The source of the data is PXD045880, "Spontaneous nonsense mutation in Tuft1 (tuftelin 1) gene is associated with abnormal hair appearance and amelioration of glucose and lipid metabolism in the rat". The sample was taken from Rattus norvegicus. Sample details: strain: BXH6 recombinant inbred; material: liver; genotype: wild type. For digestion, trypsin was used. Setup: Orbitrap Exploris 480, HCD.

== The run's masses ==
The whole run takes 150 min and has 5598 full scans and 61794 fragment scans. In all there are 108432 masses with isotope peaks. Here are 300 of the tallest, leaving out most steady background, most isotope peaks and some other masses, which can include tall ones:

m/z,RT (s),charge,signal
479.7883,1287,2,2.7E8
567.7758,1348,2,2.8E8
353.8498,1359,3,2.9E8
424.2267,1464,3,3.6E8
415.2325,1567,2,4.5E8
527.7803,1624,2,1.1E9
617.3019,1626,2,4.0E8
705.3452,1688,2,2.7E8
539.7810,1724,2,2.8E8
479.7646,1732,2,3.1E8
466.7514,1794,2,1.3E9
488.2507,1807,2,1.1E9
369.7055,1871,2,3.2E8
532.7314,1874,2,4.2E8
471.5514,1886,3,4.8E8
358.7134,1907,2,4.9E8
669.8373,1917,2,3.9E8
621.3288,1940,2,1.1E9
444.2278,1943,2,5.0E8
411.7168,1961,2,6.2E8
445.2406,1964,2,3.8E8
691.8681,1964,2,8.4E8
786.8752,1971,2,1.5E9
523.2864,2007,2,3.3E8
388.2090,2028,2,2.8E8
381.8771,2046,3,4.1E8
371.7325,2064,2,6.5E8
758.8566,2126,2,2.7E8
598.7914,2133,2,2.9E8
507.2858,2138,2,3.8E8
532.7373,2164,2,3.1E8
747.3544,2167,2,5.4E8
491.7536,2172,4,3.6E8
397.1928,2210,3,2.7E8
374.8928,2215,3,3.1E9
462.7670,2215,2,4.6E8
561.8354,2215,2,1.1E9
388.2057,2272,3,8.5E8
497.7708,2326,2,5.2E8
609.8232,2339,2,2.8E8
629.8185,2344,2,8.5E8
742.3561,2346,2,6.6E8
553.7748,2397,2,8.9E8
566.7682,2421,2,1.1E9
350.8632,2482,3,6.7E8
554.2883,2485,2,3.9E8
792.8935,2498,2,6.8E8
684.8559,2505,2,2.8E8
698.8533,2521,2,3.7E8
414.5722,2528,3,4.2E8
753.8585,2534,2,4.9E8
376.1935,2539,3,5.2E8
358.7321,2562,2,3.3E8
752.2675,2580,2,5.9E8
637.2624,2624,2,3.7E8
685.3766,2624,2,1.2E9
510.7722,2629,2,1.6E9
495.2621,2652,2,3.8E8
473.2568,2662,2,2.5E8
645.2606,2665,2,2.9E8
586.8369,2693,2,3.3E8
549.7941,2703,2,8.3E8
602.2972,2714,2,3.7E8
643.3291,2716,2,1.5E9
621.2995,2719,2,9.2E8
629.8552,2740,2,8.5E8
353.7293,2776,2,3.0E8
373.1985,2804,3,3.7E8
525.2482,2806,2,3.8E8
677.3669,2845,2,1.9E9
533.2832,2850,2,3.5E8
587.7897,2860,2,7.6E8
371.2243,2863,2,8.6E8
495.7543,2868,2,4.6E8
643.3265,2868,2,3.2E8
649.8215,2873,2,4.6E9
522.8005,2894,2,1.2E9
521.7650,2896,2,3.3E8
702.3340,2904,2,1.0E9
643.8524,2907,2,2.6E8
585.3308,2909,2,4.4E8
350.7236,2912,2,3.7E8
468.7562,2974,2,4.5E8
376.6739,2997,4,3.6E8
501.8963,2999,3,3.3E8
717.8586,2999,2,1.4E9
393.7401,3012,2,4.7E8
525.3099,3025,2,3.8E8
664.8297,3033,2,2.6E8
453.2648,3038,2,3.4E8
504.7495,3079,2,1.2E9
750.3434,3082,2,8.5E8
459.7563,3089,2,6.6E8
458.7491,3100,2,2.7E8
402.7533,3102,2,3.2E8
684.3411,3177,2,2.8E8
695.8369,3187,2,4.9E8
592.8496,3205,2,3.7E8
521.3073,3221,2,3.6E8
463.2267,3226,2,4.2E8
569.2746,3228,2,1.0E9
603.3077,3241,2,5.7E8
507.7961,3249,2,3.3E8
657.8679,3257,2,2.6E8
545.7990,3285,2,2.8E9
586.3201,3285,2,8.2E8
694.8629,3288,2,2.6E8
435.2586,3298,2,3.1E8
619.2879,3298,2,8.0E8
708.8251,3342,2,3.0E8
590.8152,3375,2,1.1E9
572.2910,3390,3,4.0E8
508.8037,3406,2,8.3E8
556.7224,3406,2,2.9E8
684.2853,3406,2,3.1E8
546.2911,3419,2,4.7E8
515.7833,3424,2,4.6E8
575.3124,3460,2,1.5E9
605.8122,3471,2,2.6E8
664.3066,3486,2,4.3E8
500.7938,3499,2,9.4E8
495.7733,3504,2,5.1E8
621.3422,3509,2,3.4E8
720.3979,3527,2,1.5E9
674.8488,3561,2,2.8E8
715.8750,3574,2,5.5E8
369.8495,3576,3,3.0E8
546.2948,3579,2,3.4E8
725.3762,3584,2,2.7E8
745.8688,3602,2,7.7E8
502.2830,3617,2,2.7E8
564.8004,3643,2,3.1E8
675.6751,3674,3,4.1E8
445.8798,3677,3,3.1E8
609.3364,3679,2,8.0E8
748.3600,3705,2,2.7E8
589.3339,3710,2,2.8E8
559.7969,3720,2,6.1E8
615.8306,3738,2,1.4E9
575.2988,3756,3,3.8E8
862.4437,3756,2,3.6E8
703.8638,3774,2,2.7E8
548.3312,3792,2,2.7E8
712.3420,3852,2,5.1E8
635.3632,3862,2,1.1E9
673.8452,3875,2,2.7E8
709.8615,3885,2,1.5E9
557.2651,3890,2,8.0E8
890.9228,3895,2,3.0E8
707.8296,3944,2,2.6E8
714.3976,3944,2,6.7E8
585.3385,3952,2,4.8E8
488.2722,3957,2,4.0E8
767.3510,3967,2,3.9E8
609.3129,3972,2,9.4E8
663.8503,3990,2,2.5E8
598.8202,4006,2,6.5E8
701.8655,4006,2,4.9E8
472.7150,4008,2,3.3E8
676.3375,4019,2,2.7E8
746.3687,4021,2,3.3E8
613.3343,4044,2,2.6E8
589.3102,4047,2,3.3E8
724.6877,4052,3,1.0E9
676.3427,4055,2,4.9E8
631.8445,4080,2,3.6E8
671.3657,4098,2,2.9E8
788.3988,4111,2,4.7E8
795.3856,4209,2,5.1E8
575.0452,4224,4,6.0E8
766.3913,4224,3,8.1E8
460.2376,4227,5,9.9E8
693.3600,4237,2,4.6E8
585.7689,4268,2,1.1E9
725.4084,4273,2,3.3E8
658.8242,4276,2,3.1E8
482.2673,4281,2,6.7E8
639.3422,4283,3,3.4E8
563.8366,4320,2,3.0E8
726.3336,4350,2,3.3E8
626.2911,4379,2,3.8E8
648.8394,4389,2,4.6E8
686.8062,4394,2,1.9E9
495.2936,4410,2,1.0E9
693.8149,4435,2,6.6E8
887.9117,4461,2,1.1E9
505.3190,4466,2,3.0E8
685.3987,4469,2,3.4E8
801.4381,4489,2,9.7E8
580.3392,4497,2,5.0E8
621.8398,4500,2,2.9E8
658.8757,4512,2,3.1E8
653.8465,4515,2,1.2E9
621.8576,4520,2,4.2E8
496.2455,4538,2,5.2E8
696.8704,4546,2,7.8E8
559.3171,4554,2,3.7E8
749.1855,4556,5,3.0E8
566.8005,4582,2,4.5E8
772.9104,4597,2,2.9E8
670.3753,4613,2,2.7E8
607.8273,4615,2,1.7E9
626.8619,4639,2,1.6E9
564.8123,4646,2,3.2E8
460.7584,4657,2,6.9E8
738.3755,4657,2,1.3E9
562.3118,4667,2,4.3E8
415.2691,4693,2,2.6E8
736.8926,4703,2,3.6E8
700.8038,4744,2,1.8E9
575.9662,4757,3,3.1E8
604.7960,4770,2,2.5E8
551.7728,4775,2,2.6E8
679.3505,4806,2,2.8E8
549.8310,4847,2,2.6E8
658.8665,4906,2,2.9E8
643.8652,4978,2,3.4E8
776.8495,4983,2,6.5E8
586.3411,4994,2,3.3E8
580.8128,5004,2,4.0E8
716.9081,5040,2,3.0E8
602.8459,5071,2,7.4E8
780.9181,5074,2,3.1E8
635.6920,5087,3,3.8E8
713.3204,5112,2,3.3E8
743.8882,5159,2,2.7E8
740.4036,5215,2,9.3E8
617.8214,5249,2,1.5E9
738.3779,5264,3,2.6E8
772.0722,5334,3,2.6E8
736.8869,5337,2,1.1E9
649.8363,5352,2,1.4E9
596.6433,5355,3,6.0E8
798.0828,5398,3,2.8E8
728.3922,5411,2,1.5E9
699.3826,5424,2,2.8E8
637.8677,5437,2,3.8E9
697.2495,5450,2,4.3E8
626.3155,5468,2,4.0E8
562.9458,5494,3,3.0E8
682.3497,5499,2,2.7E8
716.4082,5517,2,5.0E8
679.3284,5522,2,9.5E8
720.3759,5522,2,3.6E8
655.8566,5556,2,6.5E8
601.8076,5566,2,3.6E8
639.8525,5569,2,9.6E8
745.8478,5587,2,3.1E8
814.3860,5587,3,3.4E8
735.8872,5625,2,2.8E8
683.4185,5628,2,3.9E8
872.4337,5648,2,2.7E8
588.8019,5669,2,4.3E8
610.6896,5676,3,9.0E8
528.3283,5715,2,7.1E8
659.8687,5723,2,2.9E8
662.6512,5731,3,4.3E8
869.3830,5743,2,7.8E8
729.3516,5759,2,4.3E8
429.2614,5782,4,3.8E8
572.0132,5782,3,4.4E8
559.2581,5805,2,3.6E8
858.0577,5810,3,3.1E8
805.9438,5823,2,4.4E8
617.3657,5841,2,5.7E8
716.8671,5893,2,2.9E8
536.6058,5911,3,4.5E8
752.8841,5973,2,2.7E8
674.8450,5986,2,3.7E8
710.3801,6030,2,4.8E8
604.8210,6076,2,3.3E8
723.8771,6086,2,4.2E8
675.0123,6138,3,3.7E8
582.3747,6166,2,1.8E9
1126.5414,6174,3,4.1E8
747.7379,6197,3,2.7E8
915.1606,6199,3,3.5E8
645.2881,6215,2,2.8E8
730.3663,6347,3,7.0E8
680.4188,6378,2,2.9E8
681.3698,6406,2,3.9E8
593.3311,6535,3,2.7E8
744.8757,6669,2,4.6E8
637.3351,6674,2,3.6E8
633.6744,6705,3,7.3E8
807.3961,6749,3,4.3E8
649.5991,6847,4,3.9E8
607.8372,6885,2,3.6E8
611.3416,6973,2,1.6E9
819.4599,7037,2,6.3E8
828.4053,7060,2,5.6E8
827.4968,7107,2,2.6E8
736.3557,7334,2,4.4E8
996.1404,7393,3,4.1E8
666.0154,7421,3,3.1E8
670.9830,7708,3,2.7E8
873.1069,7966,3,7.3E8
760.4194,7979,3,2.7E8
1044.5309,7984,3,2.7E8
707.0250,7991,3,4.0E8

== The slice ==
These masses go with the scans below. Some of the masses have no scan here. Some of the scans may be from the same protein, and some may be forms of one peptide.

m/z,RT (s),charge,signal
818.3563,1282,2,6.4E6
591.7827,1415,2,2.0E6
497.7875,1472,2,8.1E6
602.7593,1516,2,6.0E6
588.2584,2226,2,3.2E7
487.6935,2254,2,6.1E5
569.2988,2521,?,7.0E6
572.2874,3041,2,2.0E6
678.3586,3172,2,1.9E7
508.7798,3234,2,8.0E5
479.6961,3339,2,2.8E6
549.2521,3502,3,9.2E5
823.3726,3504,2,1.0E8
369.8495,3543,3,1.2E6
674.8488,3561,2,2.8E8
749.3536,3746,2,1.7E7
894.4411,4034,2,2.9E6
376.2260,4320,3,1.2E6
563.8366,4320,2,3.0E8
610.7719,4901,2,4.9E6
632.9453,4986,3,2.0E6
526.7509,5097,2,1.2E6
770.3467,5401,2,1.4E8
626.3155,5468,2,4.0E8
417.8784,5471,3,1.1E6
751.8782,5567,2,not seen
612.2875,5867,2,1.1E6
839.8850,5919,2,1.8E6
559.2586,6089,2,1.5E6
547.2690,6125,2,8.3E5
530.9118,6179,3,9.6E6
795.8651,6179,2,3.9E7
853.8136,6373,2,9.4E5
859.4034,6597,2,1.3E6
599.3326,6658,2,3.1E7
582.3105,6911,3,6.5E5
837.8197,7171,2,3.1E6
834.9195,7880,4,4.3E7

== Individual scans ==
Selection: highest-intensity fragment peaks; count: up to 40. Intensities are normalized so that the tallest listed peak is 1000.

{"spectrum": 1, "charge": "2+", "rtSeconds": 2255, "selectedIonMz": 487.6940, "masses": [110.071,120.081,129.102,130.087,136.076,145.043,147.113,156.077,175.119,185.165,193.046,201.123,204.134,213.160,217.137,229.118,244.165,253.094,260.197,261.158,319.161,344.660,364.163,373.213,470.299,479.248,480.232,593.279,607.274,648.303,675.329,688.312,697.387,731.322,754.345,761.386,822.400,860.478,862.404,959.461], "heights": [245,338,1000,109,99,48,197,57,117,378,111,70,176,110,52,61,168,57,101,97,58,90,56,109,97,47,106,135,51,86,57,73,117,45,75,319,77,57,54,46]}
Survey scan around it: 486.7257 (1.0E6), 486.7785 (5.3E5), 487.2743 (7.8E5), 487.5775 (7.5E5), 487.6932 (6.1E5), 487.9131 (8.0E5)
Best match: AC(mmts)FTM(ox)DPK
Confidence in the match: almost certain
Source protein: Valine--tRNA ligase (Vars1, Q04462)
Annotated peaks:
F immonium 120.081
y1-H2O 129.102
y1-NH3 130.087
y1 147.113
a2 193.046
y2 244.165
y5 607.274
y6 754.345

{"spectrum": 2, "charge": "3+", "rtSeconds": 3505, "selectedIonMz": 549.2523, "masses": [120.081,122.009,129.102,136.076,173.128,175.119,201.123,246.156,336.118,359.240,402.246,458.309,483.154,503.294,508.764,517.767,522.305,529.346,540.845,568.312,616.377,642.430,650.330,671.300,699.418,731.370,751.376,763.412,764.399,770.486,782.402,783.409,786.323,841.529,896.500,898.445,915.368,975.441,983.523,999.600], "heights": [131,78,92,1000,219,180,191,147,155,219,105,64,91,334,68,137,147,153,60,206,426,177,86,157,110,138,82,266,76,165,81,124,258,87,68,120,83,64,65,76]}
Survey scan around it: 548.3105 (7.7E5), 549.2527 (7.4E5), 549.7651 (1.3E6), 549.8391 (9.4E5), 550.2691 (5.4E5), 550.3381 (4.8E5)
Best match: KPVDQYEDC(mmts)YLAR
Confidence in the match: almost certain
Source protein: Serotransferrin (Tf, P12346)
Annotated peaks:
Y immonium 136.076
y1 175.119
y2 246.156
y3 359.240
y4 522.305
b5 568.312
y5 671.300
b6 731.370
y6 786.323
y7 915.368
b8 975.441
Further peaks fit a co-eluting peptide: DGYM(ox)LTLNR (2+, m/z 549.77): b3 336.118, y3 402.246, b4 483.154, y4 503.294, y5 616.377, y6 763.412

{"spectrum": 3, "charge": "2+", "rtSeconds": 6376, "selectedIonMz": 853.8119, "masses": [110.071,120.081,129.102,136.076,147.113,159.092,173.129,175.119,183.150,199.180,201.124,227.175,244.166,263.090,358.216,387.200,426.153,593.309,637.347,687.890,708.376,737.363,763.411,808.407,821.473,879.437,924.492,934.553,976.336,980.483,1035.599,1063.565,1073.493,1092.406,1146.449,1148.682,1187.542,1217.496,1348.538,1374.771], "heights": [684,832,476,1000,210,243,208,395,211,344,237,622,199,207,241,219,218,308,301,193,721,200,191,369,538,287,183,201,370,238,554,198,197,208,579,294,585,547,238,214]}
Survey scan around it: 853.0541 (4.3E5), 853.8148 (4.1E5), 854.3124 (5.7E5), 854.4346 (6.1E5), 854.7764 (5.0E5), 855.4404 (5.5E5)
Best match: DPGMGAM(ox)GGMGGGMGGGM(ox)F
Confidence in the match: less likely
Close rivals: DPGMGAM(ox)GGMGGGM(ox)GGGMF [less likely]; DPGMGAMGGM(ox)GGGMGGGM(ox)F [less likely]; DPGMGAMGGM(ox)GGGM(ox)GGGMF [less likely]
Source protein: 60 kDa heat shock protein, mitochondrial (Hspd1, P63039), if the peptide is right
Annotated peaks under the best match:
F immonium 120.081
b13 1092.406

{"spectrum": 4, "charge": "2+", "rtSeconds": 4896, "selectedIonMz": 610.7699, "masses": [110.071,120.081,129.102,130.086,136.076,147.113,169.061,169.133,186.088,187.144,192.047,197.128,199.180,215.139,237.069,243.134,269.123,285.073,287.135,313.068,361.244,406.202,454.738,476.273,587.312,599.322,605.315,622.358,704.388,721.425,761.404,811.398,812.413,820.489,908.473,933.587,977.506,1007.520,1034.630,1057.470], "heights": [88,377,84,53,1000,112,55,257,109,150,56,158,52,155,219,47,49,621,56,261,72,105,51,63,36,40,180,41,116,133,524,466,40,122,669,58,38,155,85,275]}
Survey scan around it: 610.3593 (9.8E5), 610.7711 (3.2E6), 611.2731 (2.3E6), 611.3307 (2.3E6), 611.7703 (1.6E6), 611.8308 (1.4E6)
Best match: YC(mmts)FGVEDTLK
Confidence in the match: almost certain
Source protein: Eukaryotic peptide chain release factor subunit 1 (Etf1, Q5U2Q7)
Annotated peaks:
F immonium 120.081
y1-H2O 129.102
y1-NH3 130.086
Y immonium 136.076
y1 147.113
internal TL-CO 187.144
internal TL-H2O 197.128
internal TL 215.139
a2 285.073
b2 313.068
y3 361.244
y8^2 454.738
y4 476.273
y5 605.315
y6 704.388
y7 761.404
y8 908.473
y9 1057.470

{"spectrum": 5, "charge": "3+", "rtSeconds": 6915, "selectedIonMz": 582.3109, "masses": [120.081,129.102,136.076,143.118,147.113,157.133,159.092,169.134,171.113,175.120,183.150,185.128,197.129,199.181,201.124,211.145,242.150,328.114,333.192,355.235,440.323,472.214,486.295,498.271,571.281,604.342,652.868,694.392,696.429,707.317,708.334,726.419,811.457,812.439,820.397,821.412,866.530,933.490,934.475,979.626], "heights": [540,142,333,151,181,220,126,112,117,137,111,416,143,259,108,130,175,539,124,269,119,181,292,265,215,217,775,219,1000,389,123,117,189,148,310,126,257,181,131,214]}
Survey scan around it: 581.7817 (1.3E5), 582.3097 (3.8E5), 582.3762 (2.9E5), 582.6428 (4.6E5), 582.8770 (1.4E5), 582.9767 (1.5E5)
Best match: TQNQVLQLIMQDWK
Confidence in the match: almost certain
Source protein: C-type lectin domain family 4 member F (Clec4f, P10716)
Annotated peaks:
y1-H2O 129.102
y1 147.113
W immonium 159.092
y2 333.192
b4 472.214
b5 571.281
y5 707.317
b7 812.439
y6 820.397
y7 933.490

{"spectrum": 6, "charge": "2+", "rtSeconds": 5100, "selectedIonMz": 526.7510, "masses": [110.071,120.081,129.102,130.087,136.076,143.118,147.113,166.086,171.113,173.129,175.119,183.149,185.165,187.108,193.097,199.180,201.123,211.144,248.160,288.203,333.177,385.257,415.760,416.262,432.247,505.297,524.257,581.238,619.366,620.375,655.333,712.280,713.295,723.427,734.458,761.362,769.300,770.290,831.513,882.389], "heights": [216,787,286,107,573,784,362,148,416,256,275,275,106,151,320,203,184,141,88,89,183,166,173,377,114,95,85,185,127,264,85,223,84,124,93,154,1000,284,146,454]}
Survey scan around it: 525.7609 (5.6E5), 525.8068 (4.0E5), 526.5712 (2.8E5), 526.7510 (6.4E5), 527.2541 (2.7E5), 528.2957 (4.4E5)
Best match: GLLGMC(mmts)VGEK
Confidence in the match: almost certain
Source protein: Peptidyl-prolyl cis-trans isomerase FKBP9 (Fkbp9, Q66H94)
Annotated peaks:
y1-H2O 129.102
y1-NH3 130.087
a2 143.118
y1 147.113
b2 171.113
y3 333.177
y4 432.247
y5 581.238
y6 712.280
y7 769.300
y8 882.389

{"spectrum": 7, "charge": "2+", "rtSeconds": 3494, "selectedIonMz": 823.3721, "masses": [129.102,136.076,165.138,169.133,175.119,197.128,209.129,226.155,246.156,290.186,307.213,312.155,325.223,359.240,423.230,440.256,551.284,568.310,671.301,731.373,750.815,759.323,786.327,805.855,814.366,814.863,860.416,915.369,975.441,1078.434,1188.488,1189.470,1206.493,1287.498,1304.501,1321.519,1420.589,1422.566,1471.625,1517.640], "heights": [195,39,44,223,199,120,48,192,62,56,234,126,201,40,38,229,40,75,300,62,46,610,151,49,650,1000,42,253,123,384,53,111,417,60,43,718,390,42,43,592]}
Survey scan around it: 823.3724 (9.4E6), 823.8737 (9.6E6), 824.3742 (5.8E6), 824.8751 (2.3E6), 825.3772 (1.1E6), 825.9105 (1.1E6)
The same neutral mass as scan 2, in a different charge state and at about the same time. Shared peaks include scan 2's b6, b8, y1, y2, y3, y5, y6 and y7.
Best match: KPVDQYEDC(mmts)YLAR
Confidence in the match: almost certain
Source protein: Serotransferrin (Tf, P12346)
Annotated peaks:
Y immonium 136.076
internal PV-CO 169.133
y1 175.119
internal PV 197.128
b2-NH3 209.129
b2 226.155
y2 246.156
b3-H2O 307.213
internal PVD 312.155
b3 325.223
y3 359.240
b5-NH3 551.284
b5 568.310
y5 671.301
b6 731.373
y12-NH3^2 750.815
y12^2 759.323
y6 786.327
precursor-H2O^2 814.366
precursor-NH3^2 814.863
b7 860.416
y7 915.369
b8 975.441
y8 1078.434
y9-H2O 1188.488
y9-NH3 1189.470
y9 1206.493
b10 1287.498
y10-NH3 1304.501
y10 1321.519
y11 1420.589
b12 1471.625
y12 1517.640

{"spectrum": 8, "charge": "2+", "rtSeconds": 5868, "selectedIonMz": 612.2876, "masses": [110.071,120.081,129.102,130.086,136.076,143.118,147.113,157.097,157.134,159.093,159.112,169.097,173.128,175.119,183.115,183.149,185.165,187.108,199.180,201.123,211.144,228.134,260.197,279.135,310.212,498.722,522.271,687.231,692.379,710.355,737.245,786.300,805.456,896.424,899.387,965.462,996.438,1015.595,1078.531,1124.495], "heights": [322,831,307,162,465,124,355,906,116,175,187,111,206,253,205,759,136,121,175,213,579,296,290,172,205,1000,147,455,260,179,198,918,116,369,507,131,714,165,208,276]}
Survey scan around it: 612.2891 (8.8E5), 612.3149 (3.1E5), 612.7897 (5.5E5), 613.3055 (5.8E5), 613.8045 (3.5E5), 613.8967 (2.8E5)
Best match: VGAPLVC(mmts)C(mmts)EIK
Confidence in the match: almost certain
Source protein: Fatty acid CoA ligase Acsl3 (Acsl3, Q63151)
Annotated peaks:
a2 129.102
y1-NH3 130.086
y1 147.113
b2 157.097
internal AP 169.097
internal PL-CO 183.149
internal PL 211.144
b3 228.134
y2 260.197
internal PLV 310.212
y8^2 498.722
y5 687.231
internal PLVC(mmts)C(mmts)E 737.245
y6 786.300
y7 899.387
y8 996.438
y10 1124.495

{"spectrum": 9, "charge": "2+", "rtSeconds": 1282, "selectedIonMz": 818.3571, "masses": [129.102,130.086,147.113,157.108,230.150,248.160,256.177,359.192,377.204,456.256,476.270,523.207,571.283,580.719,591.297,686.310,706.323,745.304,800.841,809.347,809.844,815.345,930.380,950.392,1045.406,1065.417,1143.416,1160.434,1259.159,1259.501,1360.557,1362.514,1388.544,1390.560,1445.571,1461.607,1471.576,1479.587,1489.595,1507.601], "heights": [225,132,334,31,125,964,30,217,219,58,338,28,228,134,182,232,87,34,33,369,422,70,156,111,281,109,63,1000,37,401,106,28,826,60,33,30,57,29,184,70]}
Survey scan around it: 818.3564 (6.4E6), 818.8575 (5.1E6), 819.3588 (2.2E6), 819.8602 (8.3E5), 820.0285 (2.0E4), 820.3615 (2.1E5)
Best match: RVAEDDEDDDVETK
Confidence in the match: almost certain
Source protein: Prothymosin alpha (Ptma, P06302)
Annotated peaks:
y1-H2O 129.102
y1-NH3 130.086
y1 147.113
y2-H2O 230.150
y2 248.160
b2 256.177
y3-H2O 359.192
y3 377.204
b4 456.256
y4 476.270
b9^2 523.207
b5 571.283
b10^2 580.719
y5 591.297
b6 686.310
y6 706.323
b13^2 745.304
precursor-H2O^2 809.347
precursor-NH3^2 809.844
b7 815.345
b8 930.380
y8 950.392
b9 1045.406
y9 1065.417
b10-NH3 1143.416
b10 1160.434
b11 1259.501
a12 1360.557
y12-H2O 1362.514
b12 1388.544
b13-H2O 1471.576
y13 1479.587
b13 1489.595

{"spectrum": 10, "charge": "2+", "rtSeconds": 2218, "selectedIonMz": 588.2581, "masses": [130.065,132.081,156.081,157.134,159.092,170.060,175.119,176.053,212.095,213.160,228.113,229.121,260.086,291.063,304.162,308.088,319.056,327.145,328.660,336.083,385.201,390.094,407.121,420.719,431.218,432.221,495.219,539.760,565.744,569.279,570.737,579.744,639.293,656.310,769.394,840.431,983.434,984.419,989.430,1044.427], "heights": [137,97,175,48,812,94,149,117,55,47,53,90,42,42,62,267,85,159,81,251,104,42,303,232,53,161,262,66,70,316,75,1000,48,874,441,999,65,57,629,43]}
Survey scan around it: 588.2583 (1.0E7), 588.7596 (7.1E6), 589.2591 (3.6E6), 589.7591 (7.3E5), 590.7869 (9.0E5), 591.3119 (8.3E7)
Best match: WC(mmts)ALSHQER
Confidence in the match: almost certain
Source protein: Serotransferrin (Tf, P12346)
Annotated peaks:
W immonium 159.092
y1 175.119
y2 304.162
a2 308.088
y5^2 328.660
b2 336.083
y6^2 385.201
b3 407.121
y7^2 420.719
y3 432.221
y8^2 495.219
y4 569.279
precursor-NH3^2 579.744
y5 656.310
y6 769.394
y7 840.431
y8 989.430

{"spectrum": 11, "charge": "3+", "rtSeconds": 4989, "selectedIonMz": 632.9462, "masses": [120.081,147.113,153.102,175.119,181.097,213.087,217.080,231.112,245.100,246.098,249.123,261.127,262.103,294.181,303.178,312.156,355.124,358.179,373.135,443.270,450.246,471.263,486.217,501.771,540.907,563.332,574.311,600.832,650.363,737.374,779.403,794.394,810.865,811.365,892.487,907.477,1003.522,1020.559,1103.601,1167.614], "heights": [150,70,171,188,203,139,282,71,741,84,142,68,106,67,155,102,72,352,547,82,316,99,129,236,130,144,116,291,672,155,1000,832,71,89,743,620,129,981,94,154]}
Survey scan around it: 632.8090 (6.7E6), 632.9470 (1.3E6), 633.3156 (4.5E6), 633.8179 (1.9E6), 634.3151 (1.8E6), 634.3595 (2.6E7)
Best match: EFPDVLEC(mmts)TM(ox)SHAVEK
Confidence in the match: about even
Source protein: Glutamate--cysteine ligase regulatory subunit (Gclm, P48508), if the peptide is right
Annotated peaks:
F immonium 120.081
y1 147.113
a2 249.123
y14^3 540.907
y14^2 810.865
y14^2 iso1 811.365
Further peaks fit a co-eluting peptide: DEQLESLFQR (2+, m/z 632.81): y1 175.119, y2 303.178, b3 373.135, y3 450.246, b4 486.217, y4 563.332, y5 650.363, y6 779.403, y7 892.487

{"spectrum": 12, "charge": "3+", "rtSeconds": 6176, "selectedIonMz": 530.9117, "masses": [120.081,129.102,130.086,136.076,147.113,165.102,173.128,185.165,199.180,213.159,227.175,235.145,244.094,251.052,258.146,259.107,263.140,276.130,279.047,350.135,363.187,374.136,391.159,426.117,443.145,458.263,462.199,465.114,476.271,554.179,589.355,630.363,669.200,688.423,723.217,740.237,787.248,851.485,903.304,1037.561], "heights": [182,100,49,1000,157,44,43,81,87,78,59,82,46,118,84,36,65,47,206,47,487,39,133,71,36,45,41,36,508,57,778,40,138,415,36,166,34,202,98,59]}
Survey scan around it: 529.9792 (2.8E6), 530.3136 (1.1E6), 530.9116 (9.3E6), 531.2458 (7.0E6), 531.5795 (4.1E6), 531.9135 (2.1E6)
Best match: C(mmts)EFQDAYVLLSEK
Confidence in the match: almost certain
Source protein: 60 kDa heat shock protein, mitochondrial (Hspd1, P63039)
Annotated peaks:
F immonium 120.081
y1-H2O 129.102
y1-NH3 130.086
Y immonium 136.076
y1 147.113
internal VL-CO 185.165
internal LL-CO 199.180
internal VL 213.159
internal LL 227.175
internal YV-CO 235.145
internal QD 244.094
a2 251.052
y2-H2O 258.146
internal YV 263.140
b2 279.047
internal DAY 350.135
y3 363.187
internal FQD 391.159
b3 426.117
y4-H2O 458.263
internal FQDA 462.199
y4 476.271
b4 554.179
y5 589.355
b5 669.200
y6 688.423
b6-NH3 723.217
b6 740.237
y7 851.485
b7 903.304

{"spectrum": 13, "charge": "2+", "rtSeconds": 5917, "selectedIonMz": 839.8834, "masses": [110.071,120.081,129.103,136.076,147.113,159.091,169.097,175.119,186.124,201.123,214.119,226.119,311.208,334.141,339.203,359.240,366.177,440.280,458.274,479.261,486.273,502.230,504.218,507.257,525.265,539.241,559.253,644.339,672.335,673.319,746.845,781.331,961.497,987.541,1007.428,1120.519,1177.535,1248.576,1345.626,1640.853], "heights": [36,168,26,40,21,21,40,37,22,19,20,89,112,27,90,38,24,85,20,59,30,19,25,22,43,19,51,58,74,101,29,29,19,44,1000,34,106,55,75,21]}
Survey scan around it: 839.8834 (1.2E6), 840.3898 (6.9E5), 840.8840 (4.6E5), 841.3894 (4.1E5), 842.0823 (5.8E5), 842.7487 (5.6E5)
Best match: ADFPAGIPEC(mmts)GTDALR
Confidence in the match: almost certain
Source protein: Valine--tRNA ligase (Vars1, Q04462)
Annotated peaks:
F immonium 120.081
internal PA 169.097
y1 175.119
internal PAG 226.119
b3 334.141
internal PAGI 339.203
y3 359.240
b5 502.230
y9^2 504.218
b6 559.253
a7 644.339
b7 672.335
y13^2 673.319
y14^2 746.845
y7 781.331
y9 1007.428
y10 1120.519
y11 1177.535
y12 1248.576
y13 1345.626

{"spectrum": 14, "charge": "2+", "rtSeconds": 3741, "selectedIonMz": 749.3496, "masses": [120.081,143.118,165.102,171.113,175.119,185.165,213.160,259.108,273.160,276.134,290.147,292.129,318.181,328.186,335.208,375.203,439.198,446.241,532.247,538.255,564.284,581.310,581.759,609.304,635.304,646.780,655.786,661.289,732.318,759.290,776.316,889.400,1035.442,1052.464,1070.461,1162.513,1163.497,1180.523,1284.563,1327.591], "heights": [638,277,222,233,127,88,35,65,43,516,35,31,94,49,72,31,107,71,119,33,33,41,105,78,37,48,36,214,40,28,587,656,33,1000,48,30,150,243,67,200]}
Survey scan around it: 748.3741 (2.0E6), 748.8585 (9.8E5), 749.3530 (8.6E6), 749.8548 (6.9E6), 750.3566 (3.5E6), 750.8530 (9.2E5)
Best match: AVFQYIDENQDR
Confidence in the match: almost certain
Source protein: Cytosolic non-specific dipeptidase (Cndp2, Q6Q0N1)
Annotated peaks:
F immonium 120.081
a2 143.118
b2 171.113
y1 175.119
internal FQ 276.134
y2 290.147
internal QY 292.129
b3 318.181
internal VFQ 375.203
internal FQY 439.198
b4 446.241
y4 532.247
a5 581.310
y9-H2O^2 581.759
b5 609.304
y10-NH3^2 655.786
y5 661.289
y6-NH3 759.290
y6 776.316
y7 889.400
y8-NH3 1035.442
y8 1052.464
y9-H2O 1162.513
y9-NH3 1163.497
y9 1180.523
y10 1327.591

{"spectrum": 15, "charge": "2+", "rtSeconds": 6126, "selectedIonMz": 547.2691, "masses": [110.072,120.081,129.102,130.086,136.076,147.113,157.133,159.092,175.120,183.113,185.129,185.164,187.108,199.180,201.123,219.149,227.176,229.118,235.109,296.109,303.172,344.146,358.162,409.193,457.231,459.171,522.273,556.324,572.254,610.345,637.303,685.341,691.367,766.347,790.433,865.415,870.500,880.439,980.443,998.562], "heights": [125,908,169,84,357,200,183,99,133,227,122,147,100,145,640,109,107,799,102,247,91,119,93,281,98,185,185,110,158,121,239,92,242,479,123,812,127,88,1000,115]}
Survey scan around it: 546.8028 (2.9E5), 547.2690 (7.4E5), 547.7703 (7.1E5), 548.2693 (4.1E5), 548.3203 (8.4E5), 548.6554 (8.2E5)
Best match: IDVEDILC(mmts)K
Confidence in the match: almost certain
Source protein: TBC1 domain family, member 15 (Tbc1d15, F7EZ89)
Annotated peaks:
y1-H2O 129.102
y1-NH3 130.086
y1 147.113
internal IL-CO 199.180
a2 201.123
internal IL 227.176
b2 229.118
y2 296.109
internal DVE 344.146
internal EDI 358.162
y3 409.193
b4 457.231
internal DVED 459.171
y4 522.273
b5 572.254
y5 637.303
b6 685.341
y6 766.347
y7 865.415
y8 980.443

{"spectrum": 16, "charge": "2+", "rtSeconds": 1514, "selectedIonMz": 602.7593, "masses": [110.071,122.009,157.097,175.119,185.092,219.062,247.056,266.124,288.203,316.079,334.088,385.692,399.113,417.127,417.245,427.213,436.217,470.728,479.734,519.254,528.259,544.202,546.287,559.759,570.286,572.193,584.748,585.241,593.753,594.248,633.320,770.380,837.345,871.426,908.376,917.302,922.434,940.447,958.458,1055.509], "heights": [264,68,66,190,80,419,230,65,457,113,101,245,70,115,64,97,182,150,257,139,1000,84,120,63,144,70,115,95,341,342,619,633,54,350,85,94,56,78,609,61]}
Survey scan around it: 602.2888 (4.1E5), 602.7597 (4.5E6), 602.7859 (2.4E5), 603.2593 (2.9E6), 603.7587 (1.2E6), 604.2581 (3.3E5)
Best match: C(mmts)PSTHSEELR
Confidence in the match: almost certain
Source protein: Glutamate--cysteine ligase regulatory subunit (Gclm, P48508)
Annotated peaks:
H immonium 110.071
a1 122.009
internal PS-CO 157.097
y1 175.119
internal PS 185.092
a2 219.062
b2 247.056
y2 288.203
b3-H2O 316.079
b3 334.088
y6^2 385.692
b4-H2O 417.127
y3 417.245
y7-H2O^2 427.213
y7^2 436.217
y8-H2O^2 470.728
y8^2 479.734
y9-H2O^2 519.254
y9^2 528.259
a5 544.202
y4 546.287
b5 572.193
precursor-H2O^2 593.753
precursor-NH3^2 594.248
y5 633.320
y6 770.380
y7 871.426
y8-H2O 940.447
y8 958.458
y9 1055.509

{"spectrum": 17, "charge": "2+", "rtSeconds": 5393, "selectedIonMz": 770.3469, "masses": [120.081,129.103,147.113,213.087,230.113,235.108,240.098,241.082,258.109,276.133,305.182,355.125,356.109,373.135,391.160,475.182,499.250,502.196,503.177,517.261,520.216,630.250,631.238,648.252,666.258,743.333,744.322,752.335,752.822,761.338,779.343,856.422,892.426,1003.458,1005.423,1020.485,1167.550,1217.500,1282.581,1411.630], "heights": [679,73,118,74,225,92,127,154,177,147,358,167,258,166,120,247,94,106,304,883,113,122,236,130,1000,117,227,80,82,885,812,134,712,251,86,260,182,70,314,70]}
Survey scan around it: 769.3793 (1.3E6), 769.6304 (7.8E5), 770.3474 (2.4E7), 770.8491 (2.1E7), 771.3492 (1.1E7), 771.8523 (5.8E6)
Best match: QEDFQLLC(mmts)PDGTK
Confidence in the match: almost certain
Source protein: Serotransferrin (Tf, P12346)
Annotated peaks:
F immonium 120.081
y1-H2O 129.103
y1 147.113
internal PD 213.087
a2 230.113
b2-H2O 240.098
b2-NH3 241.082
b2 258.109
internal FQ 276.133
y3 305.182
b3-H2O 355.125
b3-NH3 356.109
b3 373.135
internal DFQ 391.160
y5-H2O 499.250
b4-H2O 502.196
b4-NH3 503.177
y5 517.261
b5-H2O 630.250
b5-NH3 631.238
y6 666.258
b6-H2O 743.333
b6-NH3 744.322
y7 779.343
b7-H2O 856.422
y8 892.426
y9-NH3 1003.458
b8-H2O 1005.423
y9 1020.485
y10 1167.550
b10-H2O 1217.500
y11 1282.581
y12 1411.630

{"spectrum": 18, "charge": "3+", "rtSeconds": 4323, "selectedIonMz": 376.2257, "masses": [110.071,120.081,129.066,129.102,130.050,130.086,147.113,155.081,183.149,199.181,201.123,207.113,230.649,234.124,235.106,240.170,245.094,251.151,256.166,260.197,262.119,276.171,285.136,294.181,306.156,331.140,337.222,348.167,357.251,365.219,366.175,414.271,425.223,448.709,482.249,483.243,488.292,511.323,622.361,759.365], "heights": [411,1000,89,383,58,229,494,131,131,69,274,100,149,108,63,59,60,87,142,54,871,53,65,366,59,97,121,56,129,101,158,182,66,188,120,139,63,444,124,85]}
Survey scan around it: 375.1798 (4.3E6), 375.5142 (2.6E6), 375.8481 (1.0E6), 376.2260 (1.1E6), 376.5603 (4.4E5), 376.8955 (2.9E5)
Best match: FNIIQPGPIK
Confidence in the match: almost certain
Source protein: 2,4-dienoyl-CoA reductase [(3E)-enoyl-CoA-producing], mitochondrial (Decr1, Q64591)
Annotated peaks:
F immonium 120.081
y1-H2O 129.102
y1-NH3 130.086
y1 147.113
internal PG 155.081
a2 234.124
b2-NH3 245.094
y5^2 256.166
y2 260.197
b2 262.119
y3 357.251
internal PGPI 365.219
y4 414.271
y5 511.323
y6-NH3 622.361

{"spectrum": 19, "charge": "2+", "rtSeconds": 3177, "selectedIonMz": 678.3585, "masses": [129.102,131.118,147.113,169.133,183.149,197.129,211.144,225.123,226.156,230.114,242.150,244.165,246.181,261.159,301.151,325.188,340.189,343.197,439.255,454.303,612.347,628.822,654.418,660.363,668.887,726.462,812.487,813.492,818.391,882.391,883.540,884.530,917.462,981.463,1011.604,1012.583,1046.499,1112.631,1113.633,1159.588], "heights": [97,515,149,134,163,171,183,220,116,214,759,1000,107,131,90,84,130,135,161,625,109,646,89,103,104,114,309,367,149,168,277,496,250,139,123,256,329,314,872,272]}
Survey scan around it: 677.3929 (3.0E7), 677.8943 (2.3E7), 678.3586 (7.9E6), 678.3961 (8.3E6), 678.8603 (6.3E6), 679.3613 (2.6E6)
Best match: VPLEVQEADEVK
Confidence in the match: almost certain
Source protein: Valine--tRNA ligase (Vars1, Q04462)
Annotated peaks:
y1-H2O 129.102
y1 147.113
a2 169.133
b2 197.129
y2 246.181
internal PLE 340.189
b4 439.255
y11^2 628.822
y7 818.391
y8 917.462
y9 1046.499
y10 1159.588
Further peaks fit a co-eluting peptide: LQTQASATVPIPK (2+, m/z 677.39): b2 242.150, y2 244.165, b3 343.197, y4 454.303, y6 654.418, y8 812.487, y11 1112.631

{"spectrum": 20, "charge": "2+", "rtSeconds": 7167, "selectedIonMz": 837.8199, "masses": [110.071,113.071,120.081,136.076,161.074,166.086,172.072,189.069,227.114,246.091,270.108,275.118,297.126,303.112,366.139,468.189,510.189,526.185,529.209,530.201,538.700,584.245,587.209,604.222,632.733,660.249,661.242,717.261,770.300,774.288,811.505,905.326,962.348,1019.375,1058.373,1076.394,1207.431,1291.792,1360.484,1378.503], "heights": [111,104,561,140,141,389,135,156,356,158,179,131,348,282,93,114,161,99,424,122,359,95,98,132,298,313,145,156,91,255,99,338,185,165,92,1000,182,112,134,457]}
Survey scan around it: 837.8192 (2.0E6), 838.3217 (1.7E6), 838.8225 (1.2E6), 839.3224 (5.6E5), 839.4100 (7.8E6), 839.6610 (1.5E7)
Best match: DPGMGAMGGMGGGMGGGMF
Confidence in the match: highly likely
Close rivals: PDGMGAMGGMGGGMGGGMF [less likely]
Source protein: 60 kDa heat shock protein, mitochondrial (Hspd1, P63039)
Annotated peaks under the best match:
F immonium 120.081
internal GM-CO 161.074
y1 166.086
internal GGG 172.072
internal GM 189.069
internal GMG 246.091
b3 270.108
y2 297.126
internal GGMG 303.112
y5 468.189
b6 529.209
b7 660.249
b8 717.261
y9 770.300
b9 774.288
b10 905.326
b11 962.348
b12 1019.375
b13-H2O 1058.373
b13 1076.394
b14 1207.431
b17-H2O 1360.484
b17 1378.503

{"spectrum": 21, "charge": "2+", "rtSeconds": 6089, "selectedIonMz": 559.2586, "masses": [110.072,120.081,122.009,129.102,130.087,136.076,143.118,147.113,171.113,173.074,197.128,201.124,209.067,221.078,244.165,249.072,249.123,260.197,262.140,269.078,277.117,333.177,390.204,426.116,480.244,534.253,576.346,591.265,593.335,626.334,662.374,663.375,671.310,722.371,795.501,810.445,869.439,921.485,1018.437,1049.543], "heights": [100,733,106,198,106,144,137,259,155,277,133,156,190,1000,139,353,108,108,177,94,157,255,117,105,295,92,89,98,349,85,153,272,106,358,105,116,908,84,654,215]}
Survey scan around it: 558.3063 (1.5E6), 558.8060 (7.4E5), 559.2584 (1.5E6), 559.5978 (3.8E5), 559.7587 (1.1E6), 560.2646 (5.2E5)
Best match: VC(mmts)FELFADK
Confidence in the match: almost certain
Source protein: Peptidyl-prolyl cis-trans isomerase A (Ppia, P10111)
Annotated peaks:
F immonium 120.081
y1-H2O 129.102
y1-NH3 130.087
y1 147.113
a2 221.078
b2 249.072
internal FE-CO 249.123
y2 262.140
internal FE 277.117
y3 333.177
internal FEL 390.204
internal C(mmts)FE 426.116
y4 480.244
y5 593.335
y6 722.371
y7 869.439
y8 1018.437

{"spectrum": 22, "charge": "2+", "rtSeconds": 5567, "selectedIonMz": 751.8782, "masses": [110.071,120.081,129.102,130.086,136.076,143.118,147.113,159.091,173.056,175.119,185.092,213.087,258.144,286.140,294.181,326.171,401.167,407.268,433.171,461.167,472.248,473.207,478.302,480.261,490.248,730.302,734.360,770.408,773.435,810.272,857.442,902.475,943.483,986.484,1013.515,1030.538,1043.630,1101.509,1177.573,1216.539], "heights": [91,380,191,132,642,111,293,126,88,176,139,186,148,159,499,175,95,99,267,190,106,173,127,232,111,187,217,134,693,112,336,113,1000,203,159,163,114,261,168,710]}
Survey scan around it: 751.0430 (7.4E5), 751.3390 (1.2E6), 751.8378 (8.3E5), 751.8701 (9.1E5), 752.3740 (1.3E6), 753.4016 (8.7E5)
Best match: DPLM(ox)QEPPVWFK
Confidence in the match: highly likely
Source protein: Sigma intracellular receptor 2 (Tmem97, Q5U3Y7)
Annotated peaks:
F immonium 120.081
y1-H2O 129.102
y1-NH3 130.086
y1 147.113
W immonium 159.091
a2 185.092
b2 213.087
y2 294.181
b3 326.171
b4 473.207
y3 480.261
b6 730.302
y6 773.435
y7 902.475
y8-NH3 1013.515
y8 1030.538
y9 1177.573

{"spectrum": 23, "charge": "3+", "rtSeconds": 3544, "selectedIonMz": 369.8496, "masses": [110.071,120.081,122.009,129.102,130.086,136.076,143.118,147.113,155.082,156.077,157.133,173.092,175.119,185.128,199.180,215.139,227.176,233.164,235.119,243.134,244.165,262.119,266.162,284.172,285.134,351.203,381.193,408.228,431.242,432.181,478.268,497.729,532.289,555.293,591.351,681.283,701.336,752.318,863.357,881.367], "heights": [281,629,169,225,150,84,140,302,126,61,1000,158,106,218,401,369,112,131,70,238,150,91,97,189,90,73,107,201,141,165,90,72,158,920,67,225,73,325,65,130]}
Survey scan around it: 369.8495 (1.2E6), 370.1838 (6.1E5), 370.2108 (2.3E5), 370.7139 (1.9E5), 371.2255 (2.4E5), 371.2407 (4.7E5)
Best match: LLEAC(mmts)TFHK
Confidence in the match: almost certain
Source protein: Serotransferrin (Tf, P12346)
Annotated peaks:
H immonium 110.071
F immonium 120.081
y1-H2O 129.102
y1-NH3 130.086
y1 147.113
a2 199.180
b2 227.176
y2-H2O 266.162
y2 284.172
y3 431.242
y7-H2O^2 432.181
y8^2 497.729
y4 532.289
y5 681.283
y6 752.318
y7-H2O 863.357
y7 881.367

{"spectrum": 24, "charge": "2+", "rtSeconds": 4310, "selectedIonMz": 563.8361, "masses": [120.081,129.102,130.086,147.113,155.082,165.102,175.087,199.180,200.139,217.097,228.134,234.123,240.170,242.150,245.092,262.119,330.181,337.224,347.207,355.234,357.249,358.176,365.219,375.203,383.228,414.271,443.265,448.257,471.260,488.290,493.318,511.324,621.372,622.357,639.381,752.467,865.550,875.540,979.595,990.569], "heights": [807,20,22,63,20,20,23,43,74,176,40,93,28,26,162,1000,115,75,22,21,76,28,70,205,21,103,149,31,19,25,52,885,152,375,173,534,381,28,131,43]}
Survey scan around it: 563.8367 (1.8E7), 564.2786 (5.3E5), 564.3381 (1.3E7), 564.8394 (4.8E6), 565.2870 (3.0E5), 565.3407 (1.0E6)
The same neutral mass as scan 18, in a different charge state and at about the same time. The peaks in common include scan 18's b2, y1, y3, y4 and y5.
Best match: FNIIQPGPIK
Confidence in the match: almost certain
Source protein: 2,4-dienoyl-CoA reductase [(3E)-enoyl-CoA-producing], mitochondrial (Decr1, Q64591)
Annotated peaks:
F immonium 120.081
y1-H2O 129.102
y1-NH3 130.086
y1 147.113
internal PG 155.082
internal NI-CO 200.139
internal NI 228.134
a2 234.123
internal IQ 242.150
b2-NH3 245.092
b2 262.119
a3 347.207
internal IIQ 355.234
y3 357.249
b3-NH3 358.176
internal PGPI 365.219
b3 375.203
y4 414.271
b4-NH3 471.260
b4 488.290
y5 511.324
y6-NH3 622.357
y6 639.381
y7 752.467
y8 865.550
y9 979.595

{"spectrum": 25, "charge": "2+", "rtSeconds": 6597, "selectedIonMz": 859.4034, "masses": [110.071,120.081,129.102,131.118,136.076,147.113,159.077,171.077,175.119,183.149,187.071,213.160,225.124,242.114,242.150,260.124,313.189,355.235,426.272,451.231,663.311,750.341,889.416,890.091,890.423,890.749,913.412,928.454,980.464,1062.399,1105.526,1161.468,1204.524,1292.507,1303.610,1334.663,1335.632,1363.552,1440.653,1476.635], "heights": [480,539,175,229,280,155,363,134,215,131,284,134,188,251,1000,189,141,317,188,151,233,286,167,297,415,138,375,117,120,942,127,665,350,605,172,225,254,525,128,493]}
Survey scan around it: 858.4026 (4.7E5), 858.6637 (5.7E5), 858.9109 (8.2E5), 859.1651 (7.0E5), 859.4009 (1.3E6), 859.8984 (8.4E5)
Best match: LQLAMVC(mmts)YSPDFER
Confidence in the match: highly likely
Source protein: Glutathione S-transferase Mu 2 (Gstm2, P08010)
Annotated peaks:
F immonium 120.081
Y immonium 136.076
y1 175.119
b2-NH3 225.124
b2 242.150
internal QLA 313.189
b3 355.235
b4 426.272
y3 451.231
y5 663.311
y6 750.341
y7 913.412
y8 1062.399
y9 1161.468
y10 1292.507
y11 1363.552
y12 1476.635

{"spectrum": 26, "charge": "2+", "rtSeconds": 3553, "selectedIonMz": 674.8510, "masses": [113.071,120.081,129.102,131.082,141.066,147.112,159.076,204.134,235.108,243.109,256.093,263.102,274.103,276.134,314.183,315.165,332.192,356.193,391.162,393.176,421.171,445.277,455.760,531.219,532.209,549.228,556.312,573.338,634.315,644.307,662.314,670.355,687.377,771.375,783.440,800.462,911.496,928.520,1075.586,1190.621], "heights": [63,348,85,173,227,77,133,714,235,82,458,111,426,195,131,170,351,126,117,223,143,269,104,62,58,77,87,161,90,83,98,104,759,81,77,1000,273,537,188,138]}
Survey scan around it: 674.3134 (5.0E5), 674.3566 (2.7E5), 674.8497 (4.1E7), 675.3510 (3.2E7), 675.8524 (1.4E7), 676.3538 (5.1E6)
Best match: GTDFQLNQLQGK
Confidence in the match: almost certain
Source protein: Serotransferrin (Tf, P12346)
Annotated peaks:
F immonium 120.081
y1-H2O 129.102
a2 131.082
b2-H2O 141.066
y1 147.112
b2 159.076
y2 204.134
internal DF-CO 235.108
internal NQ 243.109
b3-H2O 256.093
internal DF 263.102
b3 274.103
internal FQ 276.134
y3-H2O 314.183
y3-NH3 315.165
y3 332.192
internal QLN 356.193
internal DFQ 391.162
a4 393.176
b4 421.171
y4 445.277
b5-H2O 531.219
b5-NH3 532.209
b5 549.228
y5-NH3 556.312
y5 573.338
a6 634.315
b6-H2O 644.307
b6 662.314
y6-NH3 670.355
y6 687.377
y7-NH3 783.440
y7 800.462
y8-NH3 911.496
y8 928.520
y9 1075.586
y10 1190.621

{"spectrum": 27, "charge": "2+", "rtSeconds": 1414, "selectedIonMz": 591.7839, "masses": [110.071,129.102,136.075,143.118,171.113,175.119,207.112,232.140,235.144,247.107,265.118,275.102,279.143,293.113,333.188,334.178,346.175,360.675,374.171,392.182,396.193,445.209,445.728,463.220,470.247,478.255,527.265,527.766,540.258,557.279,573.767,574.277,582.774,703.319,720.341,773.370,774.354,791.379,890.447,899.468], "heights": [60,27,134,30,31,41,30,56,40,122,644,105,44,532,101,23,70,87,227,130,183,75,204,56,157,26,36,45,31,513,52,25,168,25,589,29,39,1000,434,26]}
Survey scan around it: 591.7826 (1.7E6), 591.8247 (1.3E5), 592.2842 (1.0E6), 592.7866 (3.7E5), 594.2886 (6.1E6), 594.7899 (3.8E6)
Best match: EYVAYSHTGR
Confidence in the match: almost certain
Source protein: Endoplasmic reticulum-Golgi intermediate compartment protein (Ergic1, A0ABK0LBR7)
Annotated peaks:
H immonium 110.071
Y immonium 136.075
internal VA-CO 143.118
internal VA 171.113
y1 175.119
y2 232.140
a2 265.118
b2-H2O 275.102
y5^2 279.143
b2 293.113
y3 333.188
internal YVA 334.178
y6^2 360.675
b3-H2O 374.171
b3 392.182
y7^2 396.193
b4-H2O 445.209
y8^2 445.728
b4 463.220
y4 470.247
y5-NH3 540.258
y5 557.279
precursor-H2O^2 582.774
y6-NH3 703.319
y6 720.341
y7-H2O 773.370
y7-NH3 774.354
y7 791.379
y8 890.447

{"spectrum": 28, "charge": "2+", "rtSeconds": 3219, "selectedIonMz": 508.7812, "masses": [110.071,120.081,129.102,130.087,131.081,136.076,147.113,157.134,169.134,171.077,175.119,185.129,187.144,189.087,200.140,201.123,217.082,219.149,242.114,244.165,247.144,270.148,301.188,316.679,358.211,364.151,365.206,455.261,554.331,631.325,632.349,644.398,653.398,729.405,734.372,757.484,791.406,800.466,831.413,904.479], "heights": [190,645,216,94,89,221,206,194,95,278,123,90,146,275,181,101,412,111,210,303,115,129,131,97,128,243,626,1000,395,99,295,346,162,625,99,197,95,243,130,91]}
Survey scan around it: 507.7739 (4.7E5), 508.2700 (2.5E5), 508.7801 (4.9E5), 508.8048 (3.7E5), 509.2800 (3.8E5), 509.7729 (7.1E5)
Best match: TSVPPFNVR
Confidence in the match: more likely than not
Source protein: carbonic anhydrase (Ca14, A0A8I6AHH2), if the peptide is right
Annotated peaks:
F immonium 120.081
b2-H2O 171.077
y1 175.119
b2 189.087
y5^2 316.679
y6^2 365.206
y5 632.349
y6 729.405

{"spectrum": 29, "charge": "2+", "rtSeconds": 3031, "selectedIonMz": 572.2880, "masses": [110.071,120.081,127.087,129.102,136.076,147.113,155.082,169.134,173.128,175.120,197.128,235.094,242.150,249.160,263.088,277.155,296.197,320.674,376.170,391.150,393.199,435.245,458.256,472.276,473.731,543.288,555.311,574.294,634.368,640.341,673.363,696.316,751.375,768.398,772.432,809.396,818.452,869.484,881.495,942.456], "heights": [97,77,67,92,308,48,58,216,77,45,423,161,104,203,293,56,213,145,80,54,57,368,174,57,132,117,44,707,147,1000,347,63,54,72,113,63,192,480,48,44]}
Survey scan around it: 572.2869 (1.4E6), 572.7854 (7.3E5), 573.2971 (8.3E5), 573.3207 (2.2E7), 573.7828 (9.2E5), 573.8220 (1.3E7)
Best match: IC(mmts)LQPPPSSR
Confidence in the match: almost certain
Source protein: Valine--tRNA ligase (Vars1, Q04462)
Annotated peaks:
y1 175.120
a2 235.094
b2 263.088
y6^2 320.674
b3 376.170
internal C(mmts)LQ 391.150
y5 543.288
y6 640.341
y7-NH3 751.375
y7 768.398

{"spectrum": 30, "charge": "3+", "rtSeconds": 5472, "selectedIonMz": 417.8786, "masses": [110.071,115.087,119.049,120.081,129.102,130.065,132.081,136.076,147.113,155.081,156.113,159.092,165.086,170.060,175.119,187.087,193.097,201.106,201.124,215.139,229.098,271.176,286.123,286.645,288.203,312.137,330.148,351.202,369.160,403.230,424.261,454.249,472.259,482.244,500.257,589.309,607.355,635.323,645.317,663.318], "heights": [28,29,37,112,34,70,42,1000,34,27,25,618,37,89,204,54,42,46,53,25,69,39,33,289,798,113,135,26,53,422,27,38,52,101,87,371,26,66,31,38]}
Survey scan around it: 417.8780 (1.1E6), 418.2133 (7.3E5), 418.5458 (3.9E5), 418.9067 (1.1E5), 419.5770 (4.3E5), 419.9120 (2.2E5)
Best match: PMTLGYWDIR
Confidence in the match: almost certain
Source protein: Glutathione S-transferase Mu 2 (Gstm2, P08010) (or a close relative)
Annotated peaks:
Y immonium 136.076
W immonium 159.092
y1 175.119
a2 201.106
internal TL 215.139
b2 229.098
y2-NH3 271.176
y4-NH3^2 286.645
y2 288.203
b3-H2O 312.137
b3 330.148
y3 403.230
a5 472.259
b5-H2O 482.244
b5 500.257
y4 589.309
a6 635.323
b6 663.318

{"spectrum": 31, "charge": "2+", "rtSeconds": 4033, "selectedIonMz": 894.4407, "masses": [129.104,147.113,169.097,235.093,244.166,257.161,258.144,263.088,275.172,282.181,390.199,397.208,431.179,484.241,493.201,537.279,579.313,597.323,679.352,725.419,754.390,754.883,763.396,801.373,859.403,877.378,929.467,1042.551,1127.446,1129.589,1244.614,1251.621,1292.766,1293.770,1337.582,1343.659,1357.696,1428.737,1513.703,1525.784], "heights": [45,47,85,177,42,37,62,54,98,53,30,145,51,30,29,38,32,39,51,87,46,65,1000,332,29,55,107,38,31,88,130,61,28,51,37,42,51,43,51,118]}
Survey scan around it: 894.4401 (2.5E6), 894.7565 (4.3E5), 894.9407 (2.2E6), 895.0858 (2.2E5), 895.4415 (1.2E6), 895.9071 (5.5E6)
Best match: C(mmts)IPALDSLKPANEDQK
Confidence in the match: almost certain
Source protein: 60 kDa heat shock protein, mitochondrial (Hspd1, P63039)
Annotated peaks:
y1 147.113
internal PA 169.097
a2 235.093
y2-H2O 257.161
y2-NH3 258.144
b2 263.088
y2 275.172
internal IPA 282.181
y3 390.199
internal PALD 397.208
b4 431.179
internal PALDS 484.241
internal PALDSL 597.323
y12^2 679.352
y14-H2O^2 754.390
y14-NH3^2 754.883
y14^2 763.396
y7 801.373
b8 859.403
y8 929.467
y9 1042.551
y10 1129.589
y11 1244.614
b12-H2O 1251.621
y12 1357.696
y13 1428.737
b14 1513.703
y14 1525.784

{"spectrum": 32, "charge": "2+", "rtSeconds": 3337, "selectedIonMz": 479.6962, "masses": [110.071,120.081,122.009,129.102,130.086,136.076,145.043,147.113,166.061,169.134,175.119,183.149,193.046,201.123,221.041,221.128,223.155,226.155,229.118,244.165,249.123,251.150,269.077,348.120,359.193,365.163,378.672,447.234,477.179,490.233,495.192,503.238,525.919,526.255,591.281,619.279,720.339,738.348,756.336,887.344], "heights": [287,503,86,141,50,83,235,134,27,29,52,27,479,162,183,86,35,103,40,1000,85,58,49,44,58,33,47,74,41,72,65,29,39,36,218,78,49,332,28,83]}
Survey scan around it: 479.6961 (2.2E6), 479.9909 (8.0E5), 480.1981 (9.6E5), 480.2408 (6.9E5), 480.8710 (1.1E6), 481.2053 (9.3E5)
Compared with scan 1, the neutral mass is about 16.00 Da lighter. Recurring here: scan 1's y1 and y2. Moved by the same mass: that scan's y5 to 591.281, y6 to 738.348.
Best match: AC(mmts)FTMDPK
Confidence in the match: almost certain
Source protein: Valine--tRNA ligase (Vars1, Q04462)
Annotated peaks:
F immonium 120.081
y1-H2O 129.102
y1-NH3 130.086
y1 147.113
a2 193.046
b2 221.041
internal FT-CO 221.128
y2-H2O 226.155
y2 244.165
internal FT 249.123
internal TMD 348.120
y3 359.193
y4 490.233
internal FTMD 495.192
y5 591.281
y6-H2O 720.339
y6 738.348
y7 887.344

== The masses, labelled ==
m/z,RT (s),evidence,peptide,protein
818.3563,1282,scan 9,RVAEDDEDDDVETK,Ptma
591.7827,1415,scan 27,EYVAYSHTGR,Ergic1
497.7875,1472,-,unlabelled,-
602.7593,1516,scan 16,C(mmts)PSTHSEELR,Gclm
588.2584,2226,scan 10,WC(mmts)ALSHQER,Tf
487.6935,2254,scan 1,AC(mmts)FTM(ox)DPK,Vars1
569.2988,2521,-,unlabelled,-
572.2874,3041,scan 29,IC(mmts)LQPPPSSR,Vars1
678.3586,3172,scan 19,VPLEVQEADEVK,Vars1
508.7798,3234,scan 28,TSVPPFNVR (uncertain),"Ca14, if the peptide is right"
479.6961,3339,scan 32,AC(mmts)FTMDPK,Vars1
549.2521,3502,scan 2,KPVDQYEDC(mmts)YLAR,Tf
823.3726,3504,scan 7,KPVDQYEDC(mmts)YLAR,Tf
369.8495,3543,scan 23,LLEAC(mmts)TFHK,Tf
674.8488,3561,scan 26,GTDFQLNQLQGK,Tf
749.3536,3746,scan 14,AVFQYIDENQDR,Cndp2
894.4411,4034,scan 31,C(mmts)IPALDSLKPANEDQK,Hspd1
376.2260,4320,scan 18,FNIIQPGPIK,Decr1
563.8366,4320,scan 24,FNIIQPGPIK,Decr1
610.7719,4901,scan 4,YC(mmts)FGVEDTLK,Etf1
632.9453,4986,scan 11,EFPDVLEC(mmts)TM(ox)SHAVEK (uncertain),"Gclm, if the peptide is right"
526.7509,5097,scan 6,GLLGMC(mmts)VGEK,Fkbp9
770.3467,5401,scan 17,QEDFQLLC(mmts)PDGTK,Tf
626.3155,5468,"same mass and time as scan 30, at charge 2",PMTLGYWDIR,Gstm2 (or a close relative)
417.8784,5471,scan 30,PMTLGYWDIR,Gstm2 (or a close relative)
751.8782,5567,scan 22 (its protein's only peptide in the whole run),DPLM(ox)QEPPVWFK,Tmem97 (rests on one peptide)
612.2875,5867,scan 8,VGAPLVC(mmts)C(mmts)EIK,Acsl3
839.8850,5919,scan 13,ADFPAGIPEC(mmts)GTDALR,Vars1
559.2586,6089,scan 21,VC(mmts)FELFADK,Ppia
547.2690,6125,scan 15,IDVEDILC(mmts)K,Tbc1d15
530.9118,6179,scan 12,C(mmts)EFQDAYVLLSEK,Hspd1
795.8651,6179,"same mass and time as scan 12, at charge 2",C(mmts)EFQDAYVLLSEK,Hspd1
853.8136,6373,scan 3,DPGMGAM(ox)GGMGGGMGGGM(ox)F (only a guess),"Hspd1, if the peptide is right"
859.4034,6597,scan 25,LQLAMVC(mmts)YSPDFER,Gstm2
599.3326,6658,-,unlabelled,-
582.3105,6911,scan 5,TQNQVLQLIMQDWK,Clec4f
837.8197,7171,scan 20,DPGMGAMGGMGGGMGGGMF,Hspd1
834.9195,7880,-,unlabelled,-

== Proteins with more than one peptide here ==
- Scans 1, 13, 19, 29 and 32: 4 peptides of Valine--tRNA ligase (Vars1, Q04462). These scans cover residues 40-49, 443-450, 908-923 and 1231-1242 of its 1264 residues.
- Scans 2, 7, 10, 17, 23 and 26: 5 peptides of Serotransferrin (Tf, P12346). These scans cover residues 123-134, 252-264, 362-370, 575-587 and 689-697 of its 698 residues.
- Scans 12, 20 and 31: 3 peptides of 60 kDa heat shock protein, mitochondrial (Hspd1, P63039). These scans cover residues 237-249, 447-462 and 555-573 of its 573 residues. Scan 3 may belong here too.
- Scans 25 and 30: 2 peptides of Glutathione S-transferase Mu 2 (Gstm2, P08010). These scans cover residues 2-11 and 109-122 of its 218 residues. 1 of the peptides could also come from a close relative.